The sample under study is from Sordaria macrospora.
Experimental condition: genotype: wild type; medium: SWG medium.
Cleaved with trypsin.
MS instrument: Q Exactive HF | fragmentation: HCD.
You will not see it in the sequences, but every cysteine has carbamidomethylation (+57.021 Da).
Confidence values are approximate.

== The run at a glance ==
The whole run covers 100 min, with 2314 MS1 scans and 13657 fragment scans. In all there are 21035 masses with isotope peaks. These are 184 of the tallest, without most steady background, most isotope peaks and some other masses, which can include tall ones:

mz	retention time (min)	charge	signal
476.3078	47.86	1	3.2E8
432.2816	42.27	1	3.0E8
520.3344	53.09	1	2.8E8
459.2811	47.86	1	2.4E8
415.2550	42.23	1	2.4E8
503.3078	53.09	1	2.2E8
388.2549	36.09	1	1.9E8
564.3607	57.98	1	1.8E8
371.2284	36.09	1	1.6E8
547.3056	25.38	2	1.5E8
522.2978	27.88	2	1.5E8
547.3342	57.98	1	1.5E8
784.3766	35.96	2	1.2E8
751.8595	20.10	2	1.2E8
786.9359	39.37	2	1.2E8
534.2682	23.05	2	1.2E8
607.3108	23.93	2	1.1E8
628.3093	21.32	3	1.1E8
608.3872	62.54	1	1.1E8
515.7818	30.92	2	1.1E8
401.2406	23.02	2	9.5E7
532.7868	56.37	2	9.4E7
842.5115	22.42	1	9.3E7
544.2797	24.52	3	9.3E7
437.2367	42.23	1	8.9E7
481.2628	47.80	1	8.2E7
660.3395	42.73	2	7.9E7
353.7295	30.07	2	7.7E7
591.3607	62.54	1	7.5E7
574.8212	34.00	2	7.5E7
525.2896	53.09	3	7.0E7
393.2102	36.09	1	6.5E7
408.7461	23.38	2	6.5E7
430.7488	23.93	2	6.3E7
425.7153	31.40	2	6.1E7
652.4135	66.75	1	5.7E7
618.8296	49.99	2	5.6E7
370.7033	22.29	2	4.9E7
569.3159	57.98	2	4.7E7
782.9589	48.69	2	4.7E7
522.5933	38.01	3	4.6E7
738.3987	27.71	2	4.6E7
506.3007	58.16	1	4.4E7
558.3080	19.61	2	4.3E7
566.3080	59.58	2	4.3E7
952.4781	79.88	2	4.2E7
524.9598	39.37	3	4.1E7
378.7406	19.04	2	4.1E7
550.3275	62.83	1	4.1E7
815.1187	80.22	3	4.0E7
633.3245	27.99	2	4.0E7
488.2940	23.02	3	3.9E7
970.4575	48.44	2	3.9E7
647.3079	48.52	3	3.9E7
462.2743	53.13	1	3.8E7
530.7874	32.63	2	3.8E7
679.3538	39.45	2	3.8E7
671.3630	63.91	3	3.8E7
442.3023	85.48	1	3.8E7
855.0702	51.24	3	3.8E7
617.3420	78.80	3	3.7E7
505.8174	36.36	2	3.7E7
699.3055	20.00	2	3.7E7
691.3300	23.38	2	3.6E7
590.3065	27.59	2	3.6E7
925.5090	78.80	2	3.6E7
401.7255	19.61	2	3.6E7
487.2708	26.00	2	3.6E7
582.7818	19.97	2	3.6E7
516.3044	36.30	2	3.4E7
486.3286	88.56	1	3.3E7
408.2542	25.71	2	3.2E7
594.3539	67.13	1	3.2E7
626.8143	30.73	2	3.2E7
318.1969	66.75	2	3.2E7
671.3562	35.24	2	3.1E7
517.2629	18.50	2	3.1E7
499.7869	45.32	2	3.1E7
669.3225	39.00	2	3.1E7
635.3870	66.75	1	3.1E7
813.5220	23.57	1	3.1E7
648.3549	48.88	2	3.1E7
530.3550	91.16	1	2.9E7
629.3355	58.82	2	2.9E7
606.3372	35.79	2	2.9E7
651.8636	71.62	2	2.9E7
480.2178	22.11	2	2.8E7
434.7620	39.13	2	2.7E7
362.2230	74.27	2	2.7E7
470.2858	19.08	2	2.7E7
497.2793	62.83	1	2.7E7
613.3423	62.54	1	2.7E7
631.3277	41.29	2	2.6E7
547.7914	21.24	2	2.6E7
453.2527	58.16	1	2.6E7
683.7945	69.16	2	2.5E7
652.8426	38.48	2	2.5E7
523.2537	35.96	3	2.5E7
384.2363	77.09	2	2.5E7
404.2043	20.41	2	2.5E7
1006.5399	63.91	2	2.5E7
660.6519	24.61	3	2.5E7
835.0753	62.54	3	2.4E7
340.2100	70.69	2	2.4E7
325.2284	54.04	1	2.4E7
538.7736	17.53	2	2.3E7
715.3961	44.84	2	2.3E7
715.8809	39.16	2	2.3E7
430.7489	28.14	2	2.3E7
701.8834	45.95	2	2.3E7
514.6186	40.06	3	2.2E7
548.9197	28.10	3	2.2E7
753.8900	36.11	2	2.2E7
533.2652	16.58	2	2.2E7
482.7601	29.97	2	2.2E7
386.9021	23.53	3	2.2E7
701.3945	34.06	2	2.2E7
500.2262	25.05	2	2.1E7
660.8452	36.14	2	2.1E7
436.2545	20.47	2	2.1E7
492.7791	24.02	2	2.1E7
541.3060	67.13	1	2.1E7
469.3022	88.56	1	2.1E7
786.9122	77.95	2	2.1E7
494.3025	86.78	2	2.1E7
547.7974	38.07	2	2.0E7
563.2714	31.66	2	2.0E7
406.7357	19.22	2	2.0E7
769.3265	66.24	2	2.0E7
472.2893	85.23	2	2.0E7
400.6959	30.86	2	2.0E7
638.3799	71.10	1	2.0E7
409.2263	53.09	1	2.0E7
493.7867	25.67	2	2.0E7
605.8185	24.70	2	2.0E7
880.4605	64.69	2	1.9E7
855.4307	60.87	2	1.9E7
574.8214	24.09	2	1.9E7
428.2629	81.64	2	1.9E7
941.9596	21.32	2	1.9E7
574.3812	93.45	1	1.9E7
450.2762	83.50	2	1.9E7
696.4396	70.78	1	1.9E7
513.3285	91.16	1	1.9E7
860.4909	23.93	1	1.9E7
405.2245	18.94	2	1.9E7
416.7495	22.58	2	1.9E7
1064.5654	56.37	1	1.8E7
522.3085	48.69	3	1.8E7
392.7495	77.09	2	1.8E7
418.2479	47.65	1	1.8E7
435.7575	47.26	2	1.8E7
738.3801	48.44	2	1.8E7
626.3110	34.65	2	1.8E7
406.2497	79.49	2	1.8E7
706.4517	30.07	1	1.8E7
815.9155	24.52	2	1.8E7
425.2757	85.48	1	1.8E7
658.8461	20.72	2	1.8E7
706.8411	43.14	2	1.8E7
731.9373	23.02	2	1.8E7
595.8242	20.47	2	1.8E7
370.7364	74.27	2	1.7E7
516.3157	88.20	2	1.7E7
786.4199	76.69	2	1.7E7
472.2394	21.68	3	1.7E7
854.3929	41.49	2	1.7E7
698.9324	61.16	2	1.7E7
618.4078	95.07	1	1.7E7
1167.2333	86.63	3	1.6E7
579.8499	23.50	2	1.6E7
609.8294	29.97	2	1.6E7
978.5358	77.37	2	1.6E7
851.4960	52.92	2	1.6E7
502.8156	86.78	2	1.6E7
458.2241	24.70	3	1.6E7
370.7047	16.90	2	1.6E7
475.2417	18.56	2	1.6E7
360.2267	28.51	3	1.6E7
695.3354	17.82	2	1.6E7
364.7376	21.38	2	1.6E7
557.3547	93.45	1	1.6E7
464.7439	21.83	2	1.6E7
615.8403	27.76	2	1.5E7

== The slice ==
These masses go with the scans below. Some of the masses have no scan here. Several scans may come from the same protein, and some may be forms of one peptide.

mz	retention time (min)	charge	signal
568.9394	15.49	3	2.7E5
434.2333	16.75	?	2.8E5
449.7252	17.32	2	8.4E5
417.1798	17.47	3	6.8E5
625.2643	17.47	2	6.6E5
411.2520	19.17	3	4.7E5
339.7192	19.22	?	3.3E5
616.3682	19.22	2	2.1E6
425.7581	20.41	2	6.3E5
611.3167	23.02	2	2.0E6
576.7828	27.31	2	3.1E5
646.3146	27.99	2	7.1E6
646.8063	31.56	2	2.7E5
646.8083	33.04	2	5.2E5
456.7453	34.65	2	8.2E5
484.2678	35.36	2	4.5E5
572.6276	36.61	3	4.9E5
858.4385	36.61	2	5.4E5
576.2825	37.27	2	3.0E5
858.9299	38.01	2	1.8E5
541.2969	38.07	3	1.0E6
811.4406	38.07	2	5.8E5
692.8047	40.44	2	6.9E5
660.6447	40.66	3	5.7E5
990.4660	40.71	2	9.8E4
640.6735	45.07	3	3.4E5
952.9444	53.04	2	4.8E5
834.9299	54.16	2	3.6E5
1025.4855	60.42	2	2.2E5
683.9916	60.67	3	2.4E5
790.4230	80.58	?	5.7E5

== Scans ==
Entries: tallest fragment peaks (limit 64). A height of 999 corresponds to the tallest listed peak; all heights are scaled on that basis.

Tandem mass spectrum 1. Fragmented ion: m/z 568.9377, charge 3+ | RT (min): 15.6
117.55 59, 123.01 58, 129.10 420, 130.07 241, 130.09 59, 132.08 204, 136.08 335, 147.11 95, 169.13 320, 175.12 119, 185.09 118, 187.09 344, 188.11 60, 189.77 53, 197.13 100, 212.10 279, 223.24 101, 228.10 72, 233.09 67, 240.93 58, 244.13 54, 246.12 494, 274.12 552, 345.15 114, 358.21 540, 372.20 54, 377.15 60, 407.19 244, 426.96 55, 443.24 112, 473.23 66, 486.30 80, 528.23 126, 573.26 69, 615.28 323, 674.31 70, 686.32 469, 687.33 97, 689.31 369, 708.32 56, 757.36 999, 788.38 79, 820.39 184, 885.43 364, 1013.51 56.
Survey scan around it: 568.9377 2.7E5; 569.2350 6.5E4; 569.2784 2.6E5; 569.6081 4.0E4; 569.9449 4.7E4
First choice: KYDPSTQPVTDDPNK
Estimated probability: 0.90
Source protein: La domain-containing protein (SMACR_00921, A0A8S8ZVZ3)
Fragment annotation: {"129.10": "y1-H2O", "130.09": "y1-NH3", "136.08": "immonium Y", "147.11": "y1", "244.13": "y2-NH3", "345.15": "y6++", "358.21": "y3", "407.19": "b3", "473.23": "y4", "528.23": "internal-PVTDD", "573.26": "b5-H2O", "674.31": "b12++", "689.31": "y6", "788.38": "y7", "820.39": "b7", "885.43": "y8"}

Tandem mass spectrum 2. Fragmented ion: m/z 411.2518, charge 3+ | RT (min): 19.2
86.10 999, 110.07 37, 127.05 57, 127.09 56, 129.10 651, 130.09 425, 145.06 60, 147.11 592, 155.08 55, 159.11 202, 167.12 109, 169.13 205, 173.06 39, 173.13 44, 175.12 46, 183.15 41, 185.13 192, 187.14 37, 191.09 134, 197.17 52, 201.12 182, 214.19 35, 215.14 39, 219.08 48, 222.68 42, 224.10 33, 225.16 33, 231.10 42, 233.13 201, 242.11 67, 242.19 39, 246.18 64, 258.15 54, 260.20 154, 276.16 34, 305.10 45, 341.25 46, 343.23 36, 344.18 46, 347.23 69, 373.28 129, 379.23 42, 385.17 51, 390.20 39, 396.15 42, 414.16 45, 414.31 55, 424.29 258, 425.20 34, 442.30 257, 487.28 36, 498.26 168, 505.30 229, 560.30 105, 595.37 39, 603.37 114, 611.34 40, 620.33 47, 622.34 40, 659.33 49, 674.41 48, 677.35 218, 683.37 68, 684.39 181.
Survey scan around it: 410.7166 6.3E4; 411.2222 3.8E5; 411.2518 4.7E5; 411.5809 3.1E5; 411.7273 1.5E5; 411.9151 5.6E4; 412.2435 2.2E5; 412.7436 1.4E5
First choice: KIVTLGDGTTVK
Estimated probability: 0.90
Source protein: Amine oxidase domain-containing protein (SMACR_02507, A0A8S8ZV60)
Fragment annotation: {"86.10": "immonium L/I", "129.10": "y1-H2O", "130.09": "y1-NH3", "145.06": "internal-GD-CO", "147.11": "y1", "173.06": "internal-GD", "173.13": "internal-VT-CO", "187.14": "internal-TL-CO", "201.12": "internal-VT", "214.19": "a2", "215.14": "internal-TL", "225.16": "b2-NH3", "242.19": "b2", "246.18": "y2", "341.25": "b3", "347.23": "y3", "414.31": "a4", "424.29": "b4-H2O", "442.30": "b4", "487.28": "y5-H2O", "505.30": "y5", "620.33": "y6", "659.33": "y7-H2O", "677.35": "y7"}

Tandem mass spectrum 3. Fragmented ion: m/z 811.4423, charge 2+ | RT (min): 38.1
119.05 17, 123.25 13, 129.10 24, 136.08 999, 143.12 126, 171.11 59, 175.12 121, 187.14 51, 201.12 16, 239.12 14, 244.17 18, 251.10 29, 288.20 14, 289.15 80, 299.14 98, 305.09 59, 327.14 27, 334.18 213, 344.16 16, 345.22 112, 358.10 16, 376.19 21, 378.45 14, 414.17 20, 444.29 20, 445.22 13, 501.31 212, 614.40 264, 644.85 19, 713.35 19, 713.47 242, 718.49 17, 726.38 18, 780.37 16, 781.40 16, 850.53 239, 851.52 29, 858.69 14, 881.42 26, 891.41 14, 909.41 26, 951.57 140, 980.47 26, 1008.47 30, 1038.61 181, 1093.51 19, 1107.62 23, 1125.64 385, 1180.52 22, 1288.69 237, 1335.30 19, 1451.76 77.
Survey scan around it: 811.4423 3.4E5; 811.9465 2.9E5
First choice: GLYYSSTHVIGVGLR
Estimated probability: 0.99
Source protein: Amine oxidase domain-containing protein (SMACR_02507, A0A8S8ZV60)
Fragment annotation: {"136.08": "immonium Y", "143.12": "a2", "171.11": "b2", "175.12": "y1", "239.12": "internal-TH", "251.10": "internal-YS", "288.20": "y2", "299.14": "internal-YY-CO", "327.14": "internal-YY", "334.18": "b3", "345.22": "y3", "414.17": "internal-YYS", "444.29": "y4", "501.31": "y5", "614.40": "y6", "644.85": "y12++", "713.47": "y7", "726.38": "y13++", "850.53": "y8", "891.41": "b8-H2O", "909.41": "b8", "951.57": "y9", "1008.47": "b9", "1038.61": "y10", "1107.62": "y11-H2O", "1125.64": "y11", "1288.69": "y12", "1451.76": "y13"}

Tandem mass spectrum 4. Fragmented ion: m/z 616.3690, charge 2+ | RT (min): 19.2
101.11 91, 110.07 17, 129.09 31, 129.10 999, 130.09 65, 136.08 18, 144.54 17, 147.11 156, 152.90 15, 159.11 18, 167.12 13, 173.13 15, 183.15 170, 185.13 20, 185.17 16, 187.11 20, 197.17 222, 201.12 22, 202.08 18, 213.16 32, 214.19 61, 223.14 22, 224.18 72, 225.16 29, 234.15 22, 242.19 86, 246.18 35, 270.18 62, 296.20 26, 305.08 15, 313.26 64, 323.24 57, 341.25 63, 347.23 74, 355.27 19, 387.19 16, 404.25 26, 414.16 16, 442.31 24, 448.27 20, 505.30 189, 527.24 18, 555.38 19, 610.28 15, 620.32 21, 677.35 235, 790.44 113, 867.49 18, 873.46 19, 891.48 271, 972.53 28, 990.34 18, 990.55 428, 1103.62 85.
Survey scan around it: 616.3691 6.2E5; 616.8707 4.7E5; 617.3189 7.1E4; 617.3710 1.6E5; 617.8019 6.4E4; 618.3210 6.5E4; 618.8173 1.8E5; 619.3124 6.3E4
Same neutral mass as scan 2, in a different charge state and at about the same time. Shared peaks include scan 2's b3, b4, y1, y2, y3, y5, y6 and y7.
First choice: KIVTLGDGTTVK
Estimated probability: 0.99
Source protein: Amine oxidase domain-containing protein (SMACR_02507, A0A8S8ZV60)
Fragment annotation: {"101.11": "a1", "129.10": "y1-H2O", "130.09": "y1-NH3", "147.11": "y1", "173.13": "internal-VT-CO", "185.17": "internal-IV-CO", "201.12": "internal-VT", "213.16": "internal-IV", "214.19": "a2", "224.18": "b2-H2O", "225.16": "b2-NH3", "242.19": "b2", "246.18": "y2", "313.26": "a3", "323.24": "b3-H2O", "341.25": "b3", "347.23": "y3", "387.19": "internal-TLGD", "442.31": "b4", "448.27": "y4", "505.30": "y5", "555.38": "b5", "620.32": "y6", "677.35": "y7", "790.44": "y8", "867.49": "b9-H2O", "873.46": "y9-H2O", "891.48": "y9", "972.53": "y10-H2O", "990.55": "y10", "1103.62": "y11"}

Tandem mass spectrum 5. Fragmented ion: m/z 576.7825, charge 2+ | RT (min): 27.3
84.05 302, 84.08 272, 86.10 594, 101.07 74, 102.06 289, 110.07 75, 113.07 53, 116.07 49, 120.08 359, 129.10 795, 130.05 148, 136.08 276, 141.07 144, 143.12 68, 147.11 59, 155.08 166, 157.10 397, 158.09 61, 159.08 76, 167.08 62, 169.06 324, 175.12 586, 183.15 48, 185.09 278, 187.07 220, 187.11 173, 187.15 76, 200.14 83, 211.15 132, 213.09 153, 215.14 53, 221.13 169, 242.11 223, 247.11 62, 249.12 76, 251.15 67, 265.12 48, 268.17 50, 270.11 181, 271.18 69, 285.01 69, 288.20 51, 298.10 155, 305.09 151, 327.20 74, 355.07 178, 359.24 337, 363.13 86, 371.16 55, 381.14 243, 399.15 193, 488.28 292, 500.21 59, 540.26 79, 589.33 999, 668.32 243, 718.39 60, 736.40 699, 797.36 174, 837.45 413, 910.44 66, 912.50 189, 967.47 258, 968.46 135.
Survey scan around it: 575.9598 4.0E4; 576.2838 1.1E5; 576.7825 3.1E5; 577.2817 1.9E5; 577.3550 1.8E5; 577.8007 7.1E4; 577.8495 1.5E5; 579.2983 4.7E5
First choice: EGETFTEAIR
Estimated probability: 0.99
Source protein: KOW domain-containing protein (SMACR_06238, A0A8S8ZMT1)
Fragment annotation: {"84.05": "immonium E-H2O", "86.10": "immonium L/I", "102.06": "a1", "120.08": "immonium F", "158.09": "y1-NH3", "159.08": "a2", "169.06": "b2-H2O", "175.12": "y1", "187.07": "b2", "221.13": "internal-TF-CO", "249.12": "internal-TF", "271.18": "y2-NH3", "288.20": "y2", "298.10": "b3-H2O", "359.24": "y3", "399.15": "b4-H2O", "488.28": "y4", "589.33": "y5", "718.39": "y6-H2O", "736.40": "y6", "837.45": "y7"}

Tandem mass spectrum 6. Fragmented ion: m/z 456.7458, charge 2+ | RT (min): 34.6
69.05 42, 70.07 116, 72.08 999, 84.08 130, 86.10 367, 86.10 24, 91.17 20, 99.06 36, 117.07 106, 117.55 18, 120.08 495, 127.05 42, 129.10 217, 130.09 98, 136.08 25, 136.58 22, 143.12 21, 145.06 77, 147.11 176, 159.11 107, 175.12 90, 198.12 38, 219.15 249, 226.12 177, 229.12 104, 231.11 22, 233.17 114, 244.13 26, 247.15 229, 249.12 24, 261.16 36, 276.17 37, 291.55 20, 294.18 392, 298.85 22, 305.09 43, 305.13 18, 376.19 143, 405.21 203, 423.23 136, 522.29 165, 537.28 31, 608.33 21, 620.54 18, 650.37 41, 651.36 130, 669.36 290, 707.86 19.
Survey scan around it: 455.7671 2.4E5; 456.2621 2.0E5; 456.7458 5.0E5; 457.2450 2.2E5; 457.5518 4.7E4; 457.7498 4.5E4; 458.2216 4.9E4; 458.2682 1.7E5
First choice: GSVFVEFK
Estimated probability: 0.99
Source protein: La domain-containing protein (SMACR_00921, A0A8S8ZVZ3)
Fragment annotation: {"72.08": "immonium V", "84.08": "immonium K-NH3", "117.07": "a2", "120.08": "immonium F", "127.05": "b2-H2O", "129.10": "y1-H2O", "130.09": "y1-NH3", "145.06": "b2", "147.11": "y1", "219.15": "internal-VF-CO", "226.12": "b3-H2O", "229.12": "internal-VE", "244.13": "b3", "247.15": "internal-VF", "276.17": "y2-H2O", "294.18": "y2", "376.19": "internal-FVE", "405.21": "y3-H2O", "423.23": "y3", "522.29": "y4", "669.36": "y5"}

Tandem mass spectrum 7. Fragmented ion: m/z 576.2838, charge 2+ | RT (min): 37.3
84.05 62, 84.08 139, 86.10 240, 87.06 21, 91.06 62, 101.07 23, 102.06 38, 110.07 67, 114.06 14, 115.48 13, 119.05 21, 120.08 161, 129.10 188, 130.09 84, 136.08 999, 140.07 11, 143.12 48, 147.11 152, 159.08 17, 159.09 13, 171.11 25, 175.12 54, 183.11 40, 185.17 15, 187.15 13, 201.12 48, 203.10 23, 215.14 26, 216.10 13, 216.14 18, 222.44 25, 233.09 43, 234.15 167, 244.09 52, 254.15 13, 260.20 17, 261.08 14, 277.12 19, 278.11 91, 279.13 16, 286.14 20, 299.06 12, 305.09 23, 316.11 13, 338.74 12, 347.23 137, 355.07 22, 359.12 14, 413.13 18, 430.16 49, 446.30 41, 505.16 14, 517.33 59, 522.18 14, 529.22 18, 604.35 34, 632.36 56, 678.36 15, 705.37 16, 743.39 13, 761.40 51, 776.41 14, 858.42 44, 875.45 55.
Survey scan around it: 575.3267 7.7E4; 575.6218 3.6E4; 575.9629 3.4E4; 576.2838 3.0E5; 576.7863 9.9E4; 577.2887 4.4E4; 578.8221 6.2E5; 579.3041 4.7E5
First choice: [Acetyl]-AYNEDAVLSK
Estimated probability: 0.99
Source protein: CID domain-containing protein (SMACR_04470, A0A8S8ZYL9)
Fragment annotation: {"84.05": "immonium E-H2O", "84.08": "immonium K-NH3", "86.10": "immonium L/I", "87.06": "immonium N", "102.06": "immonium E", "114.06": "b1", "129.10": "y1-H2O", "130.09": "y1-NH3", "136.08": "immonium Y", "143.12": "internal-AV-CO", "147.11": "y1", "171.11": "internal-AV", "183.11": "internal-LS-H2O", "201.12": "internal-LS", "216.10": "internal-NE-CO", "216.14": "y2-H2O", "234.15": "y2", "244.09": "internal-NE", "277.12": "b2", "278.11": "internal-YN", "286.14": "internal-DAV", "316.11": "internal-EDA", "347.23": "y3", "359.12": "internal-NED", "430.16": "internal-NEDA", "446.30": "y4", "517.33": "y5", "522.18": "internal-YNED", "632.36": "y6", "743.39": "y7-H2O", "761.40": "y7", "858.42": "y8-NH3", "875.45": "y8"}

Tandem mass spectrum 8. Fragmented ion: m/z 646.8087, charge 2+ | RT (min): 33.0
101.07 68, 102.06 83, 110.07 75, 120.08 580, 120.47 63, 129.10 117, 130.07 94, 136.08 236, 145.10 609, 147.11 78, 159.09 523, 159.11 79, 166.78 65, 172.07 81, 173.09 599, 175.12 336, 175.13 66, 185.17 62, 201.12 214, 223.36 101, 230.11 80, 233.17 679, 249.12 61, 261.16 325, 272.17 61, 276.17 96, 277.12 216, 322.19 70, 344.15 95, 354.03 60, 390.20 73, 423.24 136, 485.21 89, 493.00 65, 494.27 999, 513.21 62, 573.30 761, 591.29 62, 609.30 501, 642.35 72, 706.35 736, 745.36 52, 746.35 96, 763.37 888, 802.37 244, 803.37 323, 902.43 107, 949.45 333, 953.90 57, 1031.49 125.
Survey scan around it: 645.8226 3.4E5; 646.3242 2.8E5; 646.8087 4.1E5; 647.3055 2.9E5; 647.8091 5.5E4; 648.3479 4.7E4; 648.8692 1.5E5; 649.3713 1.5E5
First choice: TAGNWGPN[Deamidated]ATFR
Estimated probability: 0.98
Source protein: Amine oxidase domain-containing protein (SMACR_02507, A0A8S8ZV60)
Fragment annotation: {"120.08": "immonium F", "145.10": "a2", "159.09": "immonium W", "172.07": "internal-GN", "173.09": "b2", "175.12": "y1", "230.11": "b3", "322.19": "y2", "344.15": "b4", "423.24": "y3", "494.27": "y4", "513.21": "b5-NH3", "591.29": "y5-H2O", "609.30": "y5", "706.35": "y6", "745.36": "y7-H2O", "746.35": "y7-NH3", "763.37": "y7", "949.45": "y8"}

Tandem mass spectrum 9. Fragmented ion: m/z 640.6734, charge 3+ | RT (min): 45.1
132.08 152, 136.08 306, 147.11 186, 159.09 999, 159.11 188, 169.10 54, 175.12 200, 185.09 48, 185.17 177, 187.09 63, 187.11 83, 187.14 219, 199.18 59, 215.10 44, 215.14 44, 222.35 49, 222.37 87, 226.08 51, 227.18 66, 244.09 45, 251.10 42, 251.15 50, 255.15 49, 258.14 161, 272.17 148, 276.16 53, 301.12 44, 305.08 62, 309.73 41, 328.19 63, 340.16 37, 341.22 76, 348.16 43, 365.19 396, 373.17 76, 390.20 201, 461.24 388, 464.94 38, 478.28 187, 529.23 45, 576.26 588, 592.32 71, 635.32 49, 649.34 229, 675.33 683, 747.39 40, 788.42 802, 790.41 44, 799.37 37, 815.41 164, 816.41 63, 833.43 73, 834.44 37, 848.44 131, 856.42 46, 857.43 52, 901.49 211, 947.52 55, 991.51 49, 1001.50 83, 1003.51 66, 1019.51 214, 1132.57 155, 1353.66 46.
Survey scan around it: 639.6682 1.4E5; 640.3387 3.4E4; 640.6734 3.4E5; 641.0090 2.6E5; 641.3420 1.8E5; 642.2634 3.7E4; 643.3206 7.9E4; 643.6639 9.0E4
First choice: LNHINGPSWLIVDANEK
Estimated probability: 0.99
Source protein: Amine oxidase domain-containing protein (SMACR_02507, A0A8S8ZV60)
Fragment annotation: {"147.11": "y1", "159.09": "immonium W", "185.09": "internal-PS", "187.09": "y3-NH3++", "187.11": "internal-VD-CO", "199.18": "internal-LI-CO", "215.10": "internal-VD", "226.08": "internal-NE-H2O", "227.18": "internal-LI", "244.09": "internal-NE", "251.15": "internal-HI", "258.14": "y2-H2O", "276.16": "y2", "301.12": "internal-DAN", "328.19": "internal-IVD", "348.16": "b3-NH3", "365.19": "b3", "373.17": "y3-NH3", "390.20": "y3", "461.24": "y4", "478.28": "b4", "576.26": "y5", "592.32": "b5", "649.34": "b6", "675.33": "y6", "788.42": "y7", "815.41": "b8-H2O", "816.41": "b8-NH3", "833.43": "b8", "901.49": "y8", "991.51": "a9", "1001.50": "b9-H2O", "1019.51": "b9", "1132.57": "b10"}

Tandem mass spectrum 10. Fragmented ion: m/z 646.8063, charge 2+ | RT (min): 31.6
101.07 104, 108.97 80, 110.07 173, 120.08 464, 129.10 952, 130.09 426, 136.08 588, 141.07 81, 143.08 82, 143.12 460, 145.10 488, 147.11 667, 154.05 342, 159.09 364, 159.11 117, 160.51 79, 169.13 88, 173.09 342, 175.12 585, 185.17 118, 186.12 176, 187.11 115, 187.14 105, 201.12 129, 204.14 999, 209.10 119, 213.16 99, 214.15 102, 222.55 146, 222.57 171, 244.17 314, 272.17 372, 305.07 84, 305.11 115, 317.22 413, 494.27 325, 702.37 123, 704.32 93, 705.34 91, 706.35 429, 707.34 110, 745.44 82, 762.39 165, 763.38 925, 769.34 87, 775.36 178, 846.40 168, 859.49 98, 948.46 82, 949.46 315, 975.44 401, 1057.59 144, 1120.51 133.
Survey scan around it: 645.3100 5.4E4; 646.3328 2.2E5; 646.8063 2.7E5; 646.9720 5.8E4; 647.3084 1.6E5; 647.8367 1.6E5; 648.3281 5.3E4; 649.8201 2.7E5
The same precursor as scan 8. Recurring here: that scan's b2, y1, y4, y6, y7 and y8.
First choice: TAGNWGPN[Deamidated]ATFR
Estimated probability: 0.98
Source protein: Amine oxidase domain-containing protein (SMACR_02507, A0A8S8ZV60)
Fragment annotation: {"120.08": "immonium F", "145.10": "a2", "159.09": "immonium W", "173.09": "b2", "175.12": "y1", "494.27": "y4", "706.35": "y6", "763.38": "y7", "949.46": "y8", "1120.51": "y10"}

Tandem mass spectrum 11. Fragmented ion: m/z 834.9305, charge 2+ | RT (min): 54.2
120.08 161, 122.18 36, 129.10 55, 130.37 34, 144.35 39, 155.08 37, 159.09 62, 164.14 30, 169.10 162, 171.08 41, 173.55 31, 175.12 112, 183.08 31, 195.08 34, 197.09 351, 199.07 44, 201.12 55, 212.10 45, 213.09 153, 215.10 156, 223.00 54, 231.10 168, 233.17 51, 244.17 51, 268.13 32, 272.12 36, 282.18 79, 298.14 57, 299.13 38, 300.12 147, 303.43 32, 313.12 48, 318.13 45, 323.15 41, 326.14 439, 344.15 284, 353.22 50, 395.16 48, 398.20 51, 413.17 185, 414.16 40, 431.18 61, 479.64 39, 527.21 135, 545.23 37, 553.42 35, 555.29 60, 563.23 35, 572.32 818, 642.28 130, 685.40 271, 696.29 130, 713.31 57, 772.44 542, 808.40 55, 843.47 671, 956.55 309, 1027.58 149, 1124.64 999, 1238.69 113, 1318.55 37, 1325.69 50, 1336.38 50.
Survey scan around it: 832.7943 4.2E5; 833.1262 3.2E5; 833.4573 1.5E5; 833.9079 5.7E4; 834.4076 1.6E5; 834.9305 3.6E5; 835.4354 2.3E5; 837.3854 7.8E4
First choice: [Acetyl]-ATESNPALASLPSNVR
Estimated probability: 0.99
Source protein: D-arabinono-1,4-lactone oxidase (SMACR_02909, A0A8S8ZZR2)
Fragment annotation: {"169.10": "internal-PA", "175.12": "y1", "197.09": "b2-H2O", "201.12": "internal-SL", "212.10": "internal-NP", "213.09": "internal-TE-H2O", "215.10": "b2", "231.10": "internal-TE", "282.18": "internal-PAL", "299.13": "internal-SNP", "300.12": "internal-TES-H2O", "318.13": "internal-TES", "326.14": "b3-H2O", "344.15": "b3", "353.22": "internal-PALA", "413.17": "b4-H2O", "431.18": "b4", "527.21": "b5-H2O", "545.23": "b5", "555.29": "y5-NH3", "572.32": "y5", "642.28": "b6", "685.40": "y6", "696.29": "b7-NH3", "713.31": "b7", "772.44": "y7", "808.40": "b8-H2O", "843.47": "y8", "956.55": "y9", "1027.58": "y10", "1124.64": "y11", "1238.69": "y12"}

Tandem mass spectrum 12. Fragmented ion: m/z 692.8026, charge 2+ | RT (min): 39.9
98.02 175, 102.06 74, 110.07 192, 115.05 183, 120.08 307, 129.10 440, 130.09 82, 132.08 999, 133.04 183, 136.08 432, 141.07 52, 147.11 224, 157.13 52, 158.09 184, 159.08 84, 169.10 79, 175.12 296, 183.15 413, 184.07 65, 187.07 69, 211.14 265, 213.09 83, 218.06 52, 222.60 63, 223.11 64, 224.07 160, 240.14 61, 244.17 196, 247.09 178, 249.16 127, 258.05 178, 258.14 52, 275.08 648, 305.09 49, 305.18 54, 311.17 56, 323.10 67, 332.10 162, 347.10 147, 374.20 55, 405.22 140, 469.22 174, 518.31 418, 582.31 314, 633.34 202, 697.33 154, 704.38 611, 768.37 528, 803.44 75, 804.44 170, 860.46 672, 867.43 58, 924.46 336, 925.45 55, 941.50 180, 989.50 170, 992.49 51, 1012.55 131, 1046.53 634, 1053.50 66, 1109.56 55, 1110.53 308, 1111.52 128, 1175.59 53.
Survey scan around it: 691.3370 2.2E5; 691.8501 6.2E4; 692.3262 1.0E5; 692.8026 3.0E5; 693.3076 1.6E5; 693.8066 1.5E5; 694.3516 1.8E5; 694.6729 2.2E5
First choice: NCGEGVADIFM[Oxidation]R
Estimated probability: 0.99
Source protein: Amine oxidase domain-containing protein (SMACR_02507, A0A8S8ZV60)
Fragment annotation: {"102.06": "immonium E", "120.08": "immonium F", "133.04": "immonium C(cam)", "158.09": "y1-NH3", "175.12": "y1", "247.09": "a2", "258.05": "b2-NH3", "275.08": "b2", "332.10": "b3", "347.10": "internal-CGE", "405.22": "y3-CH4SO", "469.22": "y3", "518.31": "y4-CH4SO", "582.31": "y4", "633.34": "y5-CH4SO", "697.33": "y5", "704.38": "y6-CH4SO", "768.37": "y6", "803.44": "y7-CH4SO", "860.46": "y8-CH4SO", "867.43": "y7", "924.46": "y8", "1046.53": "y10-CH4SO", "1053.50": "y9", "1110.53": "y10"}

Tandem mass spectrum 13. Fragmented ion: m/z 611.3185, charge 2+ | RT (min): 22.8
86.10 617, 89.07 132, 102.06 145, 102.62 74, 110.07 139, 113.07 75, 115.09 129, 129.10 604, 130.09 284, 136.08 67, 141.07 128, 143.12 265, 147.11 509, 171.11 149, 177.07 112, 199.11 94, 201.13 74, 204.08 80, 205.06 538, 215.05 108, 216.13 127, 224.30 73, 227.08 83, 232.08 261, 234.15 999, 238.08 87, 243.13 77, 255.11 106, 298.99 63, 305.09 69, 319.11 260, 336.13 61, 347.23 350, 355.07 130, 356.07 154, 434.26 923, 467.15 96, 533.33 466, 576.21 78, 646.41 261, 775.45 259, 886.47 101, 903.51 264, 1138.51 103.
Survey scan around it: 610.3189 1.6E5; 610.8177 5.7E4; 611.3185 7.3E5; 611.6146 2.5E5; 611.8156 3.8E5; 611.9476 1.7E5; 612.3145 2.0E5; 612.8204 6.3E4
First choice: M[Oxidation]GNQELVSLSK
Estimated probability: 0.90
Source protein: Amine oxidase domain-containing protein (SMACR_02507, A0A8S8ZV60)
Fragment annotation: {"86.10": "immonium L/I", "102.06": "immonium E", "129.10": "y1-H2O", "130.09": "y1-NH3", "141.07": "b2-CH4SO", "147.11": "y1", "177.07": "a2", "201.13": "internal-SL", "205.06": "b2", "216.13": "y2-H2O", "234.15": "y2", "243.13": "internal-EL", "255.11": "b3-CH4SO", "319.11": "b3", "347.23": "y3", "434.26": "y4", "533.33": "y5", "576.21": "b5", "646.41": "y6", "775.45": "y7", "903.51": "y8"}

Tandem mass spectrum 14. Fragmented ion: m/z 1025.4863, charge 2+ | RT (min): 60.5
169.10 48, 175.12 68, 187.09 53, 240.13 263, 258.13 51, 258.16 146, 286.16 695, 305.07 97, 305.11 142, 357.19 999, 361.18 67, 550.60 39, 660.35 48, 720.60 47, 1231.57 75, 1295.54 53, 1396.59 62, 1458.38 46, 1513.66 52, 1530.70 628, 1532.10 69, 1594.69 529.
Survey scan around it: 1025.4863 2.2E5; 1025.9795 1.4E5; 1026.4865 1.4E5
First choice: VWAVPTTAM[Oxidation]QCEWLGER
Estimated probability: 0.99
Source protein: Amine oxidase domain-containing protein (SMACR_02507, A0A8S8ZV60)
Fragment annotation: {"175.12": "y1", "258.16": "a2", "286.16": "b2", "357.19": "b3", "361.18": "y3", "660.35": "y5", "1295.54": "y10", "1396.59": "y11", "1530.70": "y13-CH4SO", "1594.69": "y13"}

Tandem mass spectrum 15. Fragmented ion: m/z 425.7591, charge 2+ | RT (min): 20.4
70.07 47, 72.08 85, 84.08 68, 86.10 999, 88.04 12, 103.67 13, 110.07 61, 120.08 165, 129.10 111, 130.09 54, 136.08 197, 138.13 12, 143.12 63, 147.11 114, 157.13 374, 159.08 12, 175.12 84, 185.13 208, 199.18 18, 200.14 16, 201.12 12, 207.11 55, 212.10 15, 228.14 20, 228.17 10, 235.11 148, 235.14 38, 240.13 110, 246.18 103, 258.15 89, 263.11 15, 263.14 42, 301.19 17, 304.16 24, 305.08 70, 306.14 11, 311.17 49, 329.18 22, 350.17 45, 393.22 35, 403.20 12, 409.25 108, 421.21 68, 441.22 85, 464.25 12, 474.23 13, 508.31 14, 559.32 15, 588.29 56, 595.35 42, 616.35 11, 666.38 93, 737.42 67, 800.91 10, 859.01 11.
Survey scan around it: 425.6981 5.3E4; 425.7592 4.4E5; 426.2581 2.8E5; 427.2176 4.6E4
First choice: LAASVYVK
Estimated probability: 0.99
Source protein: La domain-containing protein (SMACR_00921, A0A8S8ZVZ3)
Fragment annotation: {"72.08": "immonium V", "84.08": "immonium K-NH3", "86.10": "immonium L/I", "129.10": "y1-H2O", "130.09": "y1-NH3", "136.08": "immonium Y", "147.11": "y1", "157.13": "a2", "159.08": "internal-AS", "185.13": "b2", "228.17": "a3", "235.14": "internal-VY-CO", "240.13": "internal-ASV-H2O", "246.18": "y2", "258.15": "internal-ASV", "263.14": "internal-VY", "329.18": "internal-AASV", "350.17": "internal-SVY", "409.25": "y3", "421.21": "internal-ASVY", "508.31": "y4", "595.35": "y5", "666.38": "y6", "737.42": "y7"}

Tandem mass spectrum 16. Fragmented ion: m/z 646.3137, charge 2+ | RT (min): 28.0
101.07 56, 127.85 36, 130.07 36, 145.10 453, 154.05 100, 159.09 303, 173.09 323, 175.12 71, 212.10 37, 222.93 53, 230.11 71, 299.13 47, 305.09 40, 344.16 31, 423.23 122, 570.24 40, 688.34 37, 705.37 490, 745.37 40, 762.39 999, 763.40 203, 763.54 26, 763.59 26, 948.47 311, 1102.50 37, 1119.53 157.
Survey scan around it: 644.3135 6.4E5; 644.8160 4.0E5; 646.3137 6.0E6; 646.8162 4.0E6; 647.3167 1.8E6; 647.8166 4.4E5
Relative to scan 10, this peptide measures about 0.99 Da lighter. The peaks in common include scan 10's b2 and y1. Shifted by that mass: scan 10's y6 to 705.37, y7 to 762.39, y8 to 948.47, y10 to 1119.53.
First choice: TAGNWGPNATFR
Estimated probability: 0.99
Source protein: Amine oxidase domain-containing protein (SMACR_02507, A0A8S8ZV60)
Fragment annotation: {"145.10": "a2", "159.09": "immonium W", "173.09": "b2", "175.12": "y1", "212.10": "b3-H2O", "230.11": "b3", "344.16": "b4", "423.23": "y3", "570.24": "b6-NH3", "688.34": "y6-NH3", "705.37": "y6", "745.37": "y7-NH3", "762.39": "y7", "948.47": "y8", "1102.50": "y10-NH3", "1119.53": "y10"}

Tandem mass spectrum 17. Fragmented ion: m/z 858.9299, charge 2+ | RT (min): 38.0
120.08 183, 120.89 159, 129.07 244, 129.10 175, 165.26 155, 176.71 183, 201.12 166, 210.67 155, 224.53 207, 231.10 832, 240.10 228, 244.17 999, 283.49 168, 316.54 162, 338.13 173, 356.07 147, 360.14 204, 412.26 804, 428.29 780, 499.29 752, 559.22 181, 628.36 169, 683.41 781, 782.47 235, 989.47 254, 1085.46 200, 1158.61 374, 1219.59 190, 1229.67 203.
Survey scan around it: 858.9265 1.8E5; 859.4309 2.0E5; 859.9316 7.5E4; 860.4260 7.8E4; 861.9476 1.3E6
First choice: TEEQAN[Deamidated]NFVALSPAPK
Estimated probability: 0.50
Runners-up: TEEQANN[Deamidated]FVALSPAPK (confidence 0.35)
Source protein: La domain-containing protein (SMACR_00921, A0A8S8ZVZ3)
Fragment annotation under the best match: {"120.08": "immonium F", "129.10": "y1-H2O", "201.12": "internal-LS", "231.10": "b2", "244.17": "y2", "360.14": "b3", "412.26": "y4", "499.29": "y5", "683.41": "y7", "782.47": "y8", "1158.61": "y11", "1229.67": "y12"}

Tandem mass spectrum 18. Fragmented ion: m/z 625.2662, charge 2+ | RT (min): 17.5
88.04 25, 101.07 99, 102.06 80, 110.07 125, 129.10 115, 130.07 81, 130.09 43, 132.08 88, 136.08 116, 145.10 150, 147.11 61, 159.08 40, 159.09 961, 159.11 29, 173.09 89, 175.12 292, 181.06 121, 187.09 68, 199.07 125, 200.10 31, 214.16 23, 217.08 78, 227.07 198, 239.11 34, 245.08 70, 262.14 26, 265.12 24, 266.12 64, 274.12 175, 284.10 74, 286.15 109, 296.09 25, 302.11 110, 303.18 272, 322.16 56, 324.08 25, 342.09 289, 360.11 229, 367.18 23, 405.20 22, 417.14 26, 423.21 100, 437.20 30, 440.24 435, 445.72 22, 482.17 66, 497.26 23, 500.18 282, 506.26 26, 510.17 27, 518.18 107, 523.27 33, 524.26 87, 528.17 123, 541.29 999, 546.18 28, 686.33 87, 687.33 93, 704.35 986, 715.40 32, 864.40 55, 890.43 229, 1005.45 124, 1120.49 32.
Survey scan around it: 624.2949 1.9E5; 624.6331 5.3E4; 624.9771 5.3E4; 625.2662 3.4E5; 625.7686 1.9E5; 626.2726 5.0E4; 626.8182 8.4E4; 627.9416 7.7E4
First choice: EDDWYTHQR
Estimated probability: 0.99
Source protein: Amine oxidase domain-containing protein (SMACR_02507, A0A8S8ZV60)
Fragment annotation: {"88.04": "immonium D", "101.07": "immonium Q", "102.06": "a1", "110.07": "immonium H", "136.08": "immonium Y", "159.09": "immonium W", "175.12": "y1", "217.08": "a2", "227.07": "b2-H2O", "239.11": "internal-TH", "245.08": "b2", "262.14": "y4-H2O++", "265.12": "internal-YT", "266.12": "internal-HQ", "274.12": "internal-DW-CO", "286.15": "y2-NH3", "302.11": "internal-DW", "303.18": "y2", "342.09": "b3-H2O", "360.11": "b3", "367.18": "internal-THQ", "417.14": "internal-DDW", "423.21": "y3-NH3", "437.20": "y6-NH3++", "440.24": "y3", "445.72": "y6++", "523.27": "y4-H2O", "524.26": "y4-NH3", "528.17": "b4-H2O", "541.29": "y4", "546.18": "b4", "686.33": "y5-H2O", "687.33": "y5-NH3", "704.35": "y5", "890.43": "y6", "1005.45": "y7", "1120.49": "y8"}

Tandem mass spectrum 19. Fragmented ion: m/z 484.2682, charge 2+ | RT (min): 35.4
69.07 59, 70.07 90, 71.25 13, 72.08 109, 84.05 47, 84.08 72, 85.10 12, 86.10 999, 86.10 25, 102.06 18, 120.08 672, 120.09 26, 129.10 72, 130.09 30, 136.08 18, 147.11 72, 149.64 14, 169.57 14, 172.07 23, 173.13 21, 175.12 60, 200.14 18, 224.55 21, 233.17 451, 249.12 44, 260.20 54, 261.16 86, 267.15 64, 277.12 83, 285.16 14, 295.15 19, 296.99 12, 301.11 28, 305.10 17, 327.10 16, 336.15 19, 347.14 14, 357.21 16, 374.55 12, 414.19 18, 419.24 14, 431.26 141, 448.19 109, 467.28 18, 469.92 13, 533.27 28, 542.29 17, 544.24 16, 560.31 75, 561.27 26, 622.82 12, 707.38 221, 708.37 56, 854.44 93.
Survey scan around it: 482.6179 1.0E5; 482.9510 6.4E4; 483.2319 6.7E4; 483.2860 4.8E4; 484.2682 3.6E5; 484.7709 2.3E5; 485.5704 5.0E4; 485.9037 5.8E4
First choice: IFFEGNIK
Estimated probability: 0.99
Source protein: La domain-containing protein (SMACR_00921, A0A8S8ZVZ3)
Fragment annotation: {"84.05": "immonium E-H2O", "84.08": "immonium K-NH3", "86.10": "immonium L/I", "102.06": "immonium E", "120.08": "immonium F", "129.10": "y1-H2O", "130.09": "y1-NH3", "147.11": "y1", "172.07": "internal-GN", "233.17": "a2", "249.12": "internal-FE-CO", "260.20": "y2", "261.16": "b2", "267.15": "internal-FF-CO", "277.12": "internal-FE", "285.16": "internal-GNI", "295.15": "internal-FF", "301.11": "internal-EGN", "357.21": "y3-NH3", "431.26": "y4", "448.19": "internal-FEGN", "542.29": "y5-H2O", "560.31": "y5", "707.38": "y6", "854.44": "y7"}

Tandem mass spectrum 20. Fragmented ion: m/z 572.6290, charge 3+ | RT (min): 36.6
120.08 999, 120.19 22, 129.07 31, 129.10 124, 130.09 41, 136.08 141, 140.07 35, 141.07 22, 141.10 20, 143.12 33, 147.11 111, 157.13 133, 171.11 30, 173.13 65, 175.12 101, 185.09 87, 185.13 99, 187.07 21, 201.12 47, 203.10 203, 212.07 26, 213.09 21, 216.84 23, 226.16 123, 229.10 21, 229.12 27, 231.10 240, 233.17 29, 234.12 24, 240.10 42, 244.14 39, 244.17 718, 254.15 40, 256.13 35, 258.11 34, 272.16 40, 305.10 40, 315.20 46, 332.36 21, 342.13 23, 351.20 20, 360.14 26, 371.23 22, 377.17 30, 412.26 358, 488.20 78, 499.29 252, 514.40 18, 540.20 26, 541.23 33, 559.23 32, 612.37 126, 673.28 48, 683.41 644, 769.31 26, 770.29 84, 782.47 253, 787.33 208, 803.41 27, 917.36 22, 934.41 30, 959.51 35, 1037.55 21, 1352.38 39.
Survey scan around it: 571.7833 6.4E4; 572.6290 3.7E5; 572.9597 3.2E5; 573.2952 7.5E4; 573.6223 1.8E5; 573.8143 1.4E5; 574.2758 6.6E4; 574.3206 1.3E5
First choice: TEEQANNFVALSPAPK
Estimated probability: 0.99
Source protein: La domain-containing protein (SMACR_00921, A0A8S8ZVZ3)
Fragment annotation: {"120.08": "immonium F", "129.10": "y1-H2O", "130.09": "y1-NH3", "143.12": "internal-VA-CO", "147.11": "y1", "157.13": "internal-AL-CO", "171.11": "internal-VA", "173.13": "internal-LS-CO", "185.09": "internal-SP", "185.13": "internal-AL", "201.12": "internal-LS", "203.10": "a2", "213.09": "b2-H2O", "226.16": "y2-H2O", "231.10": "b2", "240.10": "internal-EQ-H2O", "244.17": "y2", "254.15": "internal-ALS-H2O", "256.13": "internal-SPA", "258.11": "internal-EQ", "272.16": "internal-ALS", "315.20": "y3", "342.13": "b3-H2O", "360.14": "b3", "371.23": "internal-VALS", "412.26": "y4", "488.20": "b4", "499.29": "y5", "541.23": "b5-H2O", "559.23": "b5", "612.37": "y6", "673.28": "b6", "683.41": "y7", "769.31": "b7-H2O", "770.29": "b7-NH3", "782.47": "y8", "787.33": "b7", "917.36": "b8-NH3"}

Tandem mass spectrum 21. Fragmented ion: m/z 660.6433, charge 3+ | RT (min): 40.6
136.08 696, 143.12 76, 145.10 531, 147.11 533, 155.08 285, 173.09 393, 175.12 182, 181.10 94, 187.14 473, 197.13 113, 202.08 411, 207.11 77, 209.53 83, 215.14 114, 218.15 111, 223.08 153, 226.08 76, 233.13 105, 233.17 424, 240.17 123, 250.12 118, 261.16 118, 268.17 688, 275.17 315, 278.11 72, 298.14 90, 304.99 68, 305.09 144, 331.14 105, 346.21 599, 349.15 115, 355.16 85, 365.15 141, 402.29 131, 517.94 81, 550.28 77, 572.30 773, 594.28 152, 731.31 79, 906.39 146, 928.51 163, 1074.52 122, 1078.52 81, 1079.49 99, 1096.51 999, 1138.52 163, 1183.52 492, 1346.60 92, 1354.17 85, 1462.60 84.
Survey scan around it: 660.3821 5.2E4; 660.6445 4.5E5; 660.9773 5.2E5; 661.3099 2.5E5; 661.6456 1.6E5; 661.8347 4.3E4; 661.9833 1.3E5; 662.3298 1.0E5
First choice: ATIFSNYSPYNQPEAGAK with a sodium ion in place of a proton (+21.982 Da) (unlocalised)
Estimated probability: 0.90
Source protein: Amine oxidase domain-containing protein (SMACR_02507, A0A8S8ZV60)
Fragment annotation: {"136.08": "immonium Y", "145.10": "a2", "147.11": "y1", "155.08": "b2-H2O", "173.09": "b2", "187.14": "internal-TI-CO", "197.13": "internal-TI-H2O", "202.08": "internal-SN", "215.14": "internal-TI", "218.15": "y2", "233.17": "internal-IF-CO", "250.12": "internal-NY-CO", "261.16": "internal-IF", "268.17": "b3-H2O", "275.17": "y3", "278.11": "internal-NY", "331.14": "internal-FSN-H2O", "346.21": "y4", "349.15": "internal-FSN", "365.15": "internal-SNY", "594.28": "y6", "1079.49": "y10-NH3", "1096.51": "y10", "1183.52": "y11", "1346.60": "y12"}

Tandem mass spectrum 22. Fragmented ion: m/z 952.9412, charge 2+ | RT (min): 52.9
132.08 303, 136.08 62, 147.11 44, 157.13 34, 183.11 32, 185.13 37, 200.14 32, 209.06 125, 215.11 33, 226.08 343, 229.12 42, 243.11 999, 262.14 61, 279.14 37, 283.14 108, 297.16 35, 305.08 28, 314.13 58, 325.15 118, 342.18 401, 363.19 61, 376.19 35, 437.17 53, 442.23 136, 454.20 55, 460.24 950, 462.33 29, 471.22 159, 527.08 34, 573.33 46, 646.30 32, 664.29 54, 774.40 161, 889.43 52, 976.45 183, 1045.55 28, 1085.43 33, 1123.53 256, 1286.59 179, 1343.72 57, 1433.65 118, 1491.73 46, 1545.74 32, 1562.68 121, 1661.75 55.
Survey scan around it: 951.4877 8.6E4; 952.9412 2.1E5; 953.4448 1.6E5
First choice: NQVEFYFSDSNLPTDK at M+1
Estimated probability: 0.99
Source protein: La domain-containing protein (SMACR_00921, A0A8S8ZVZ3)
Fragment annotation: {"136.08": "immonium Y", "147.11": "y1", "215.11": "a2", "226.08": "b2-NH3", "229.12": "internal-VE", "243.11": "b2", "262.14": "y2", "314.13": "internal-PTD", "325.15": "b3-NH3", "342.18": "b3", "363.19": "y3", "376.19": "internal-VEF", "437.17": "internal-FSDS", "442.23": "y4-H2O", "454.20": "b4-NH3", "460.24": "y4", "471.22": "b4", "573.33": "y5", "774.40": "y7", "889.43": "y8", "976.45": "y9", "1123.53": "y10", "1286.59": "y11", "1433.65": "y12", "1562.68": "y13", "1661.75": "y14"}

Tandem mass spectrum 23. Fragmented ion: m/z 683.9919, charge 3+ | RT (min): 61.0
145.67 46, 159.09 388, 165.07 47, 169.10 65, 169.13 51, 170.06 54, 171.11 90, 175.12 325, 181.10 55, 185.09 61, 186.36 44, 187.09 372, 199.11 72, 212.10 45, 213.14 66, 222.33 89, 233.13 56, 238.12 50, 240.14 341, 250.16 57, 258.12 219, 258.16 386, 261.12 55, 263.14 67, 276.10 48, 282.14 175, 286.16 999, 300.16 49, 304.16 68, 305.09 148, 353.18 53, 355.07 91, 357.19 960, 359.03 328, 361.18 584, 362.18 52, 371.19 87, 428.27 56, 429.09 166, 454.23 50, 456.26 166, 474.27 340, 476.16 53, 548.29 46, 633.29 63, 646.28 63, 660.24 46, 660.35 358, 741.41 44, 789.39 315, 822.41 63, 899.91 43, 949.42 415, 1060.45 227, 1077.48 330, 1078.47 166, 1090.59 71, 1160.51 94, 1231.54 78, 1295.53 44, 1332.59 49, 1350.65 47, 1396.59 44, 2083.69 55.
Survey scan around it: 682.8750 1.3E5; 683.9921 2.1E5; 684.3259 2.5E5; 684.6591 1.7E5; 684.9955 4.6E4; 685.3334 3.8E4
The same neutral mass as scan 14, in a different charge state. Recurring here: scan 14's b2, b3, y1, y3 and y5.
First choice: VWAVPTTAM[Oxidation]QCEWLGER
Estimated probability: 0.99
Source protein: Amine oxidase domain-containing protein (SMACR_02507, A0A8S8ZV60)
Fragment annotation: {"159.09": "immonium W", "171.11": "internal-AV", "175.12": "y1", "181.10": "y3++", "199.11": "internal-PT", "258.12": "internal-WA", "258.16": "a2", "276.10": "internal-M[Oxidation]Q", "282.14": "internal-PTT-H2O", "286.16": "b2", "300.16": "internal-PTT", "304.16": "y2", "357.19": "b3", "361.18": "y3", "371.19": "internal-PTTA", "428.27": "a4", "456.26": "b4", "474.27": "y4", "476.16": "internal-CEW", "646.28": "internal-PTTAM[Oxidation]Q", "660.35": "y5", "789.39": "y6", "949.42": "y7", "1060.45": "y8-NH3", "1077.48": "y8", "1160.51": "y9-CH4SO"}

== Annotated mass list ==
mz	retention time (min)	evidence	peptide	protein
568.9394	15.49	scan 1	KYDPSTQPVTDDPNK	La domain-containing protein (A0A8S8ZVZ3)
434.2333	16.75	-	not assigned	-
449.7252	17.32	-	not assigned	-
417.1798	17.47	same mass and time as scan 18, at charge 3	EDDWYTHQR	Amine oxidase domain-containing protein (A0A8S8ZV60)
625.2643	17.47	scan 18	EDDWYTHQR	Amine oxidase domain-containing protein (A0A8S8ZV60)
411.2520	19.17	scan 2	KIVTLGDGTTVK	Amine oxidase domain-containing protein (A0A8S8ZV60)
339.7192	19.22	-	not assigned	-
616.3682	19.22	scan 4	KIVTLGDGTTVK	Amine oxidase domain-containing protein (A0A8S8ZV60)
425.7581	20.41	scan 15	LAASVYVK	La domain-containing protein (A0A8S8ZVZ3)
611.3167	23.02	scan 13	M[Oxidation]GNQELVSLSK	Amine oxidase domain-containing protein (A0A8S8ZV60)
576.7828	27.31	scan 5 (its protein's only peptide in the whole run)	EGETFTEAIR	KOW domain-containing protein (A0A8S8ZMT1) (rests on one peptide)
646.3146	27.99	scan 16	TAGNWGPNATFR	Amine oxidase domain-containing protein (A0A8S8ZV60)
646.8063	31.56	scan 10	TAGNWGPN[Deamidated]ATFR	Amine oxidase domain-containing protein (A0A8S8ZV60)
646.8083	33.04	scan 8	TAGNWGPN[Deamidated]ATFR	Amine oxidase domain-containing protein (A0A8S8ZV60)
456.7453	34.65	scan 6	GSVFVEFK	La domain-containing protein (A0A8S8ZVZ3)
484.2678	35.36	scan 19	IFFEGNIK	La domain-containing protein (A0A8S8ZVZ3)
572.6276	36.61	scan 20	TEEQANNFVALSPAPK	La domain-containing protein (A0A8S8ZVZ3)
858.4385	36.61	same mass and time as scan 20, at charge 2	TEEQANNFVALSPAPK	La domain-containing protein (A0A8S8ZVZ3)
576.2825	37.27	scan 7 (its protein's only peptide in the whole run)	[Acetyl]-AYNEDAVLSK	CID domain-containing protein (A0A8S8ZYL9) (rests on one peptide)
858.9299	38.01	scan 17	TEEQAN[Deamidated]NFVALSPAPK (uncertain)	La domain-containing protein (A0A8S8ZVZ3)
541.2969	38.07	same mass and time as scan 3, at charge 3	GLYYSSTHVIGVGLR	Amine oxidase domain-containing protein (A0A8S8ZV60)
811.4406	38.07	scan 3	GLYYSSTHVIGVGLR	Amine oxidase domain-containing protein (A0A8S8ZV60)
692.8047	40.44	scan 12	NCGEGVADIFM[Oxidation]R	Amine oxidase domain-containing protein (A0A8S8ZV60)
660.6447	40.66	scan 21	ATIFSNYSPYNQPEAGAK with a sodium ion in place of a proton (+21.982 Da) (unlocalised)	Amine oxidase domain-containing protein (A0A8S8ZV60)
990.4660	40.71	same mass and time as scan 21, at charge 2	ATIFSNYSPYNQPEAGAK, carrying a sodium ion in place of a proton (+21.982 Da) at an undetermined site	Amine oxidase domain-containing protein (A0A8S8ZV60)
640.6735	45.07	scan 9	LNHINGPSWLIVDANEK	Amine oxidase domain-containing protein (A0A8S8ZV60)
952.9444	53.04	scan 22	NQVEFYFSDSNLPTDK at M+1	La domain-containing protein (A0A8S8ZVZ3)
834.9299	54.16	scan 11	[Acetyl]-ATESNPALASLPSNVR	D-arabinono-1,4-lactone oxidase (A0A8S8ZZR2)
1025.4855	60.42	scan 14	VWAVPTTAM[Oxidation]QCEWLGER	Amine oxidase domain-containing protein (A0A8S8ZV60)
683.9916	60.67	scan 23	VWAVPTTAM[Oxidation]QCEWLGER	Amine oxidase domain-containing protein (A0A8S8ZV60)
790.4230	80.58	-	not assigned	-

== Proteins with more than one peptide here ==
- Scans 1, 6, 15, 17, 19, 20 and 22: 6 peptides of La domain-containing protein (SMACR_00921, A0A8S8ZVZ3). These scans cover residues 74-88, 91-106, 178-185, 223-246 and 282-289 of its 377 residues.
- Scans 2, 3, 4, 8, 9, 10, 12, 13, 14, 16, 18, 21 and 23: 9 peptides of Amine oxidase domain-containing protein (SMACR_02507, A0A8S8ZV60). These scans cover residues 24-40, 81-89, 147-158, 164-180, 198-209, 248-259, 276-301 and 326-343 of its 517 residues.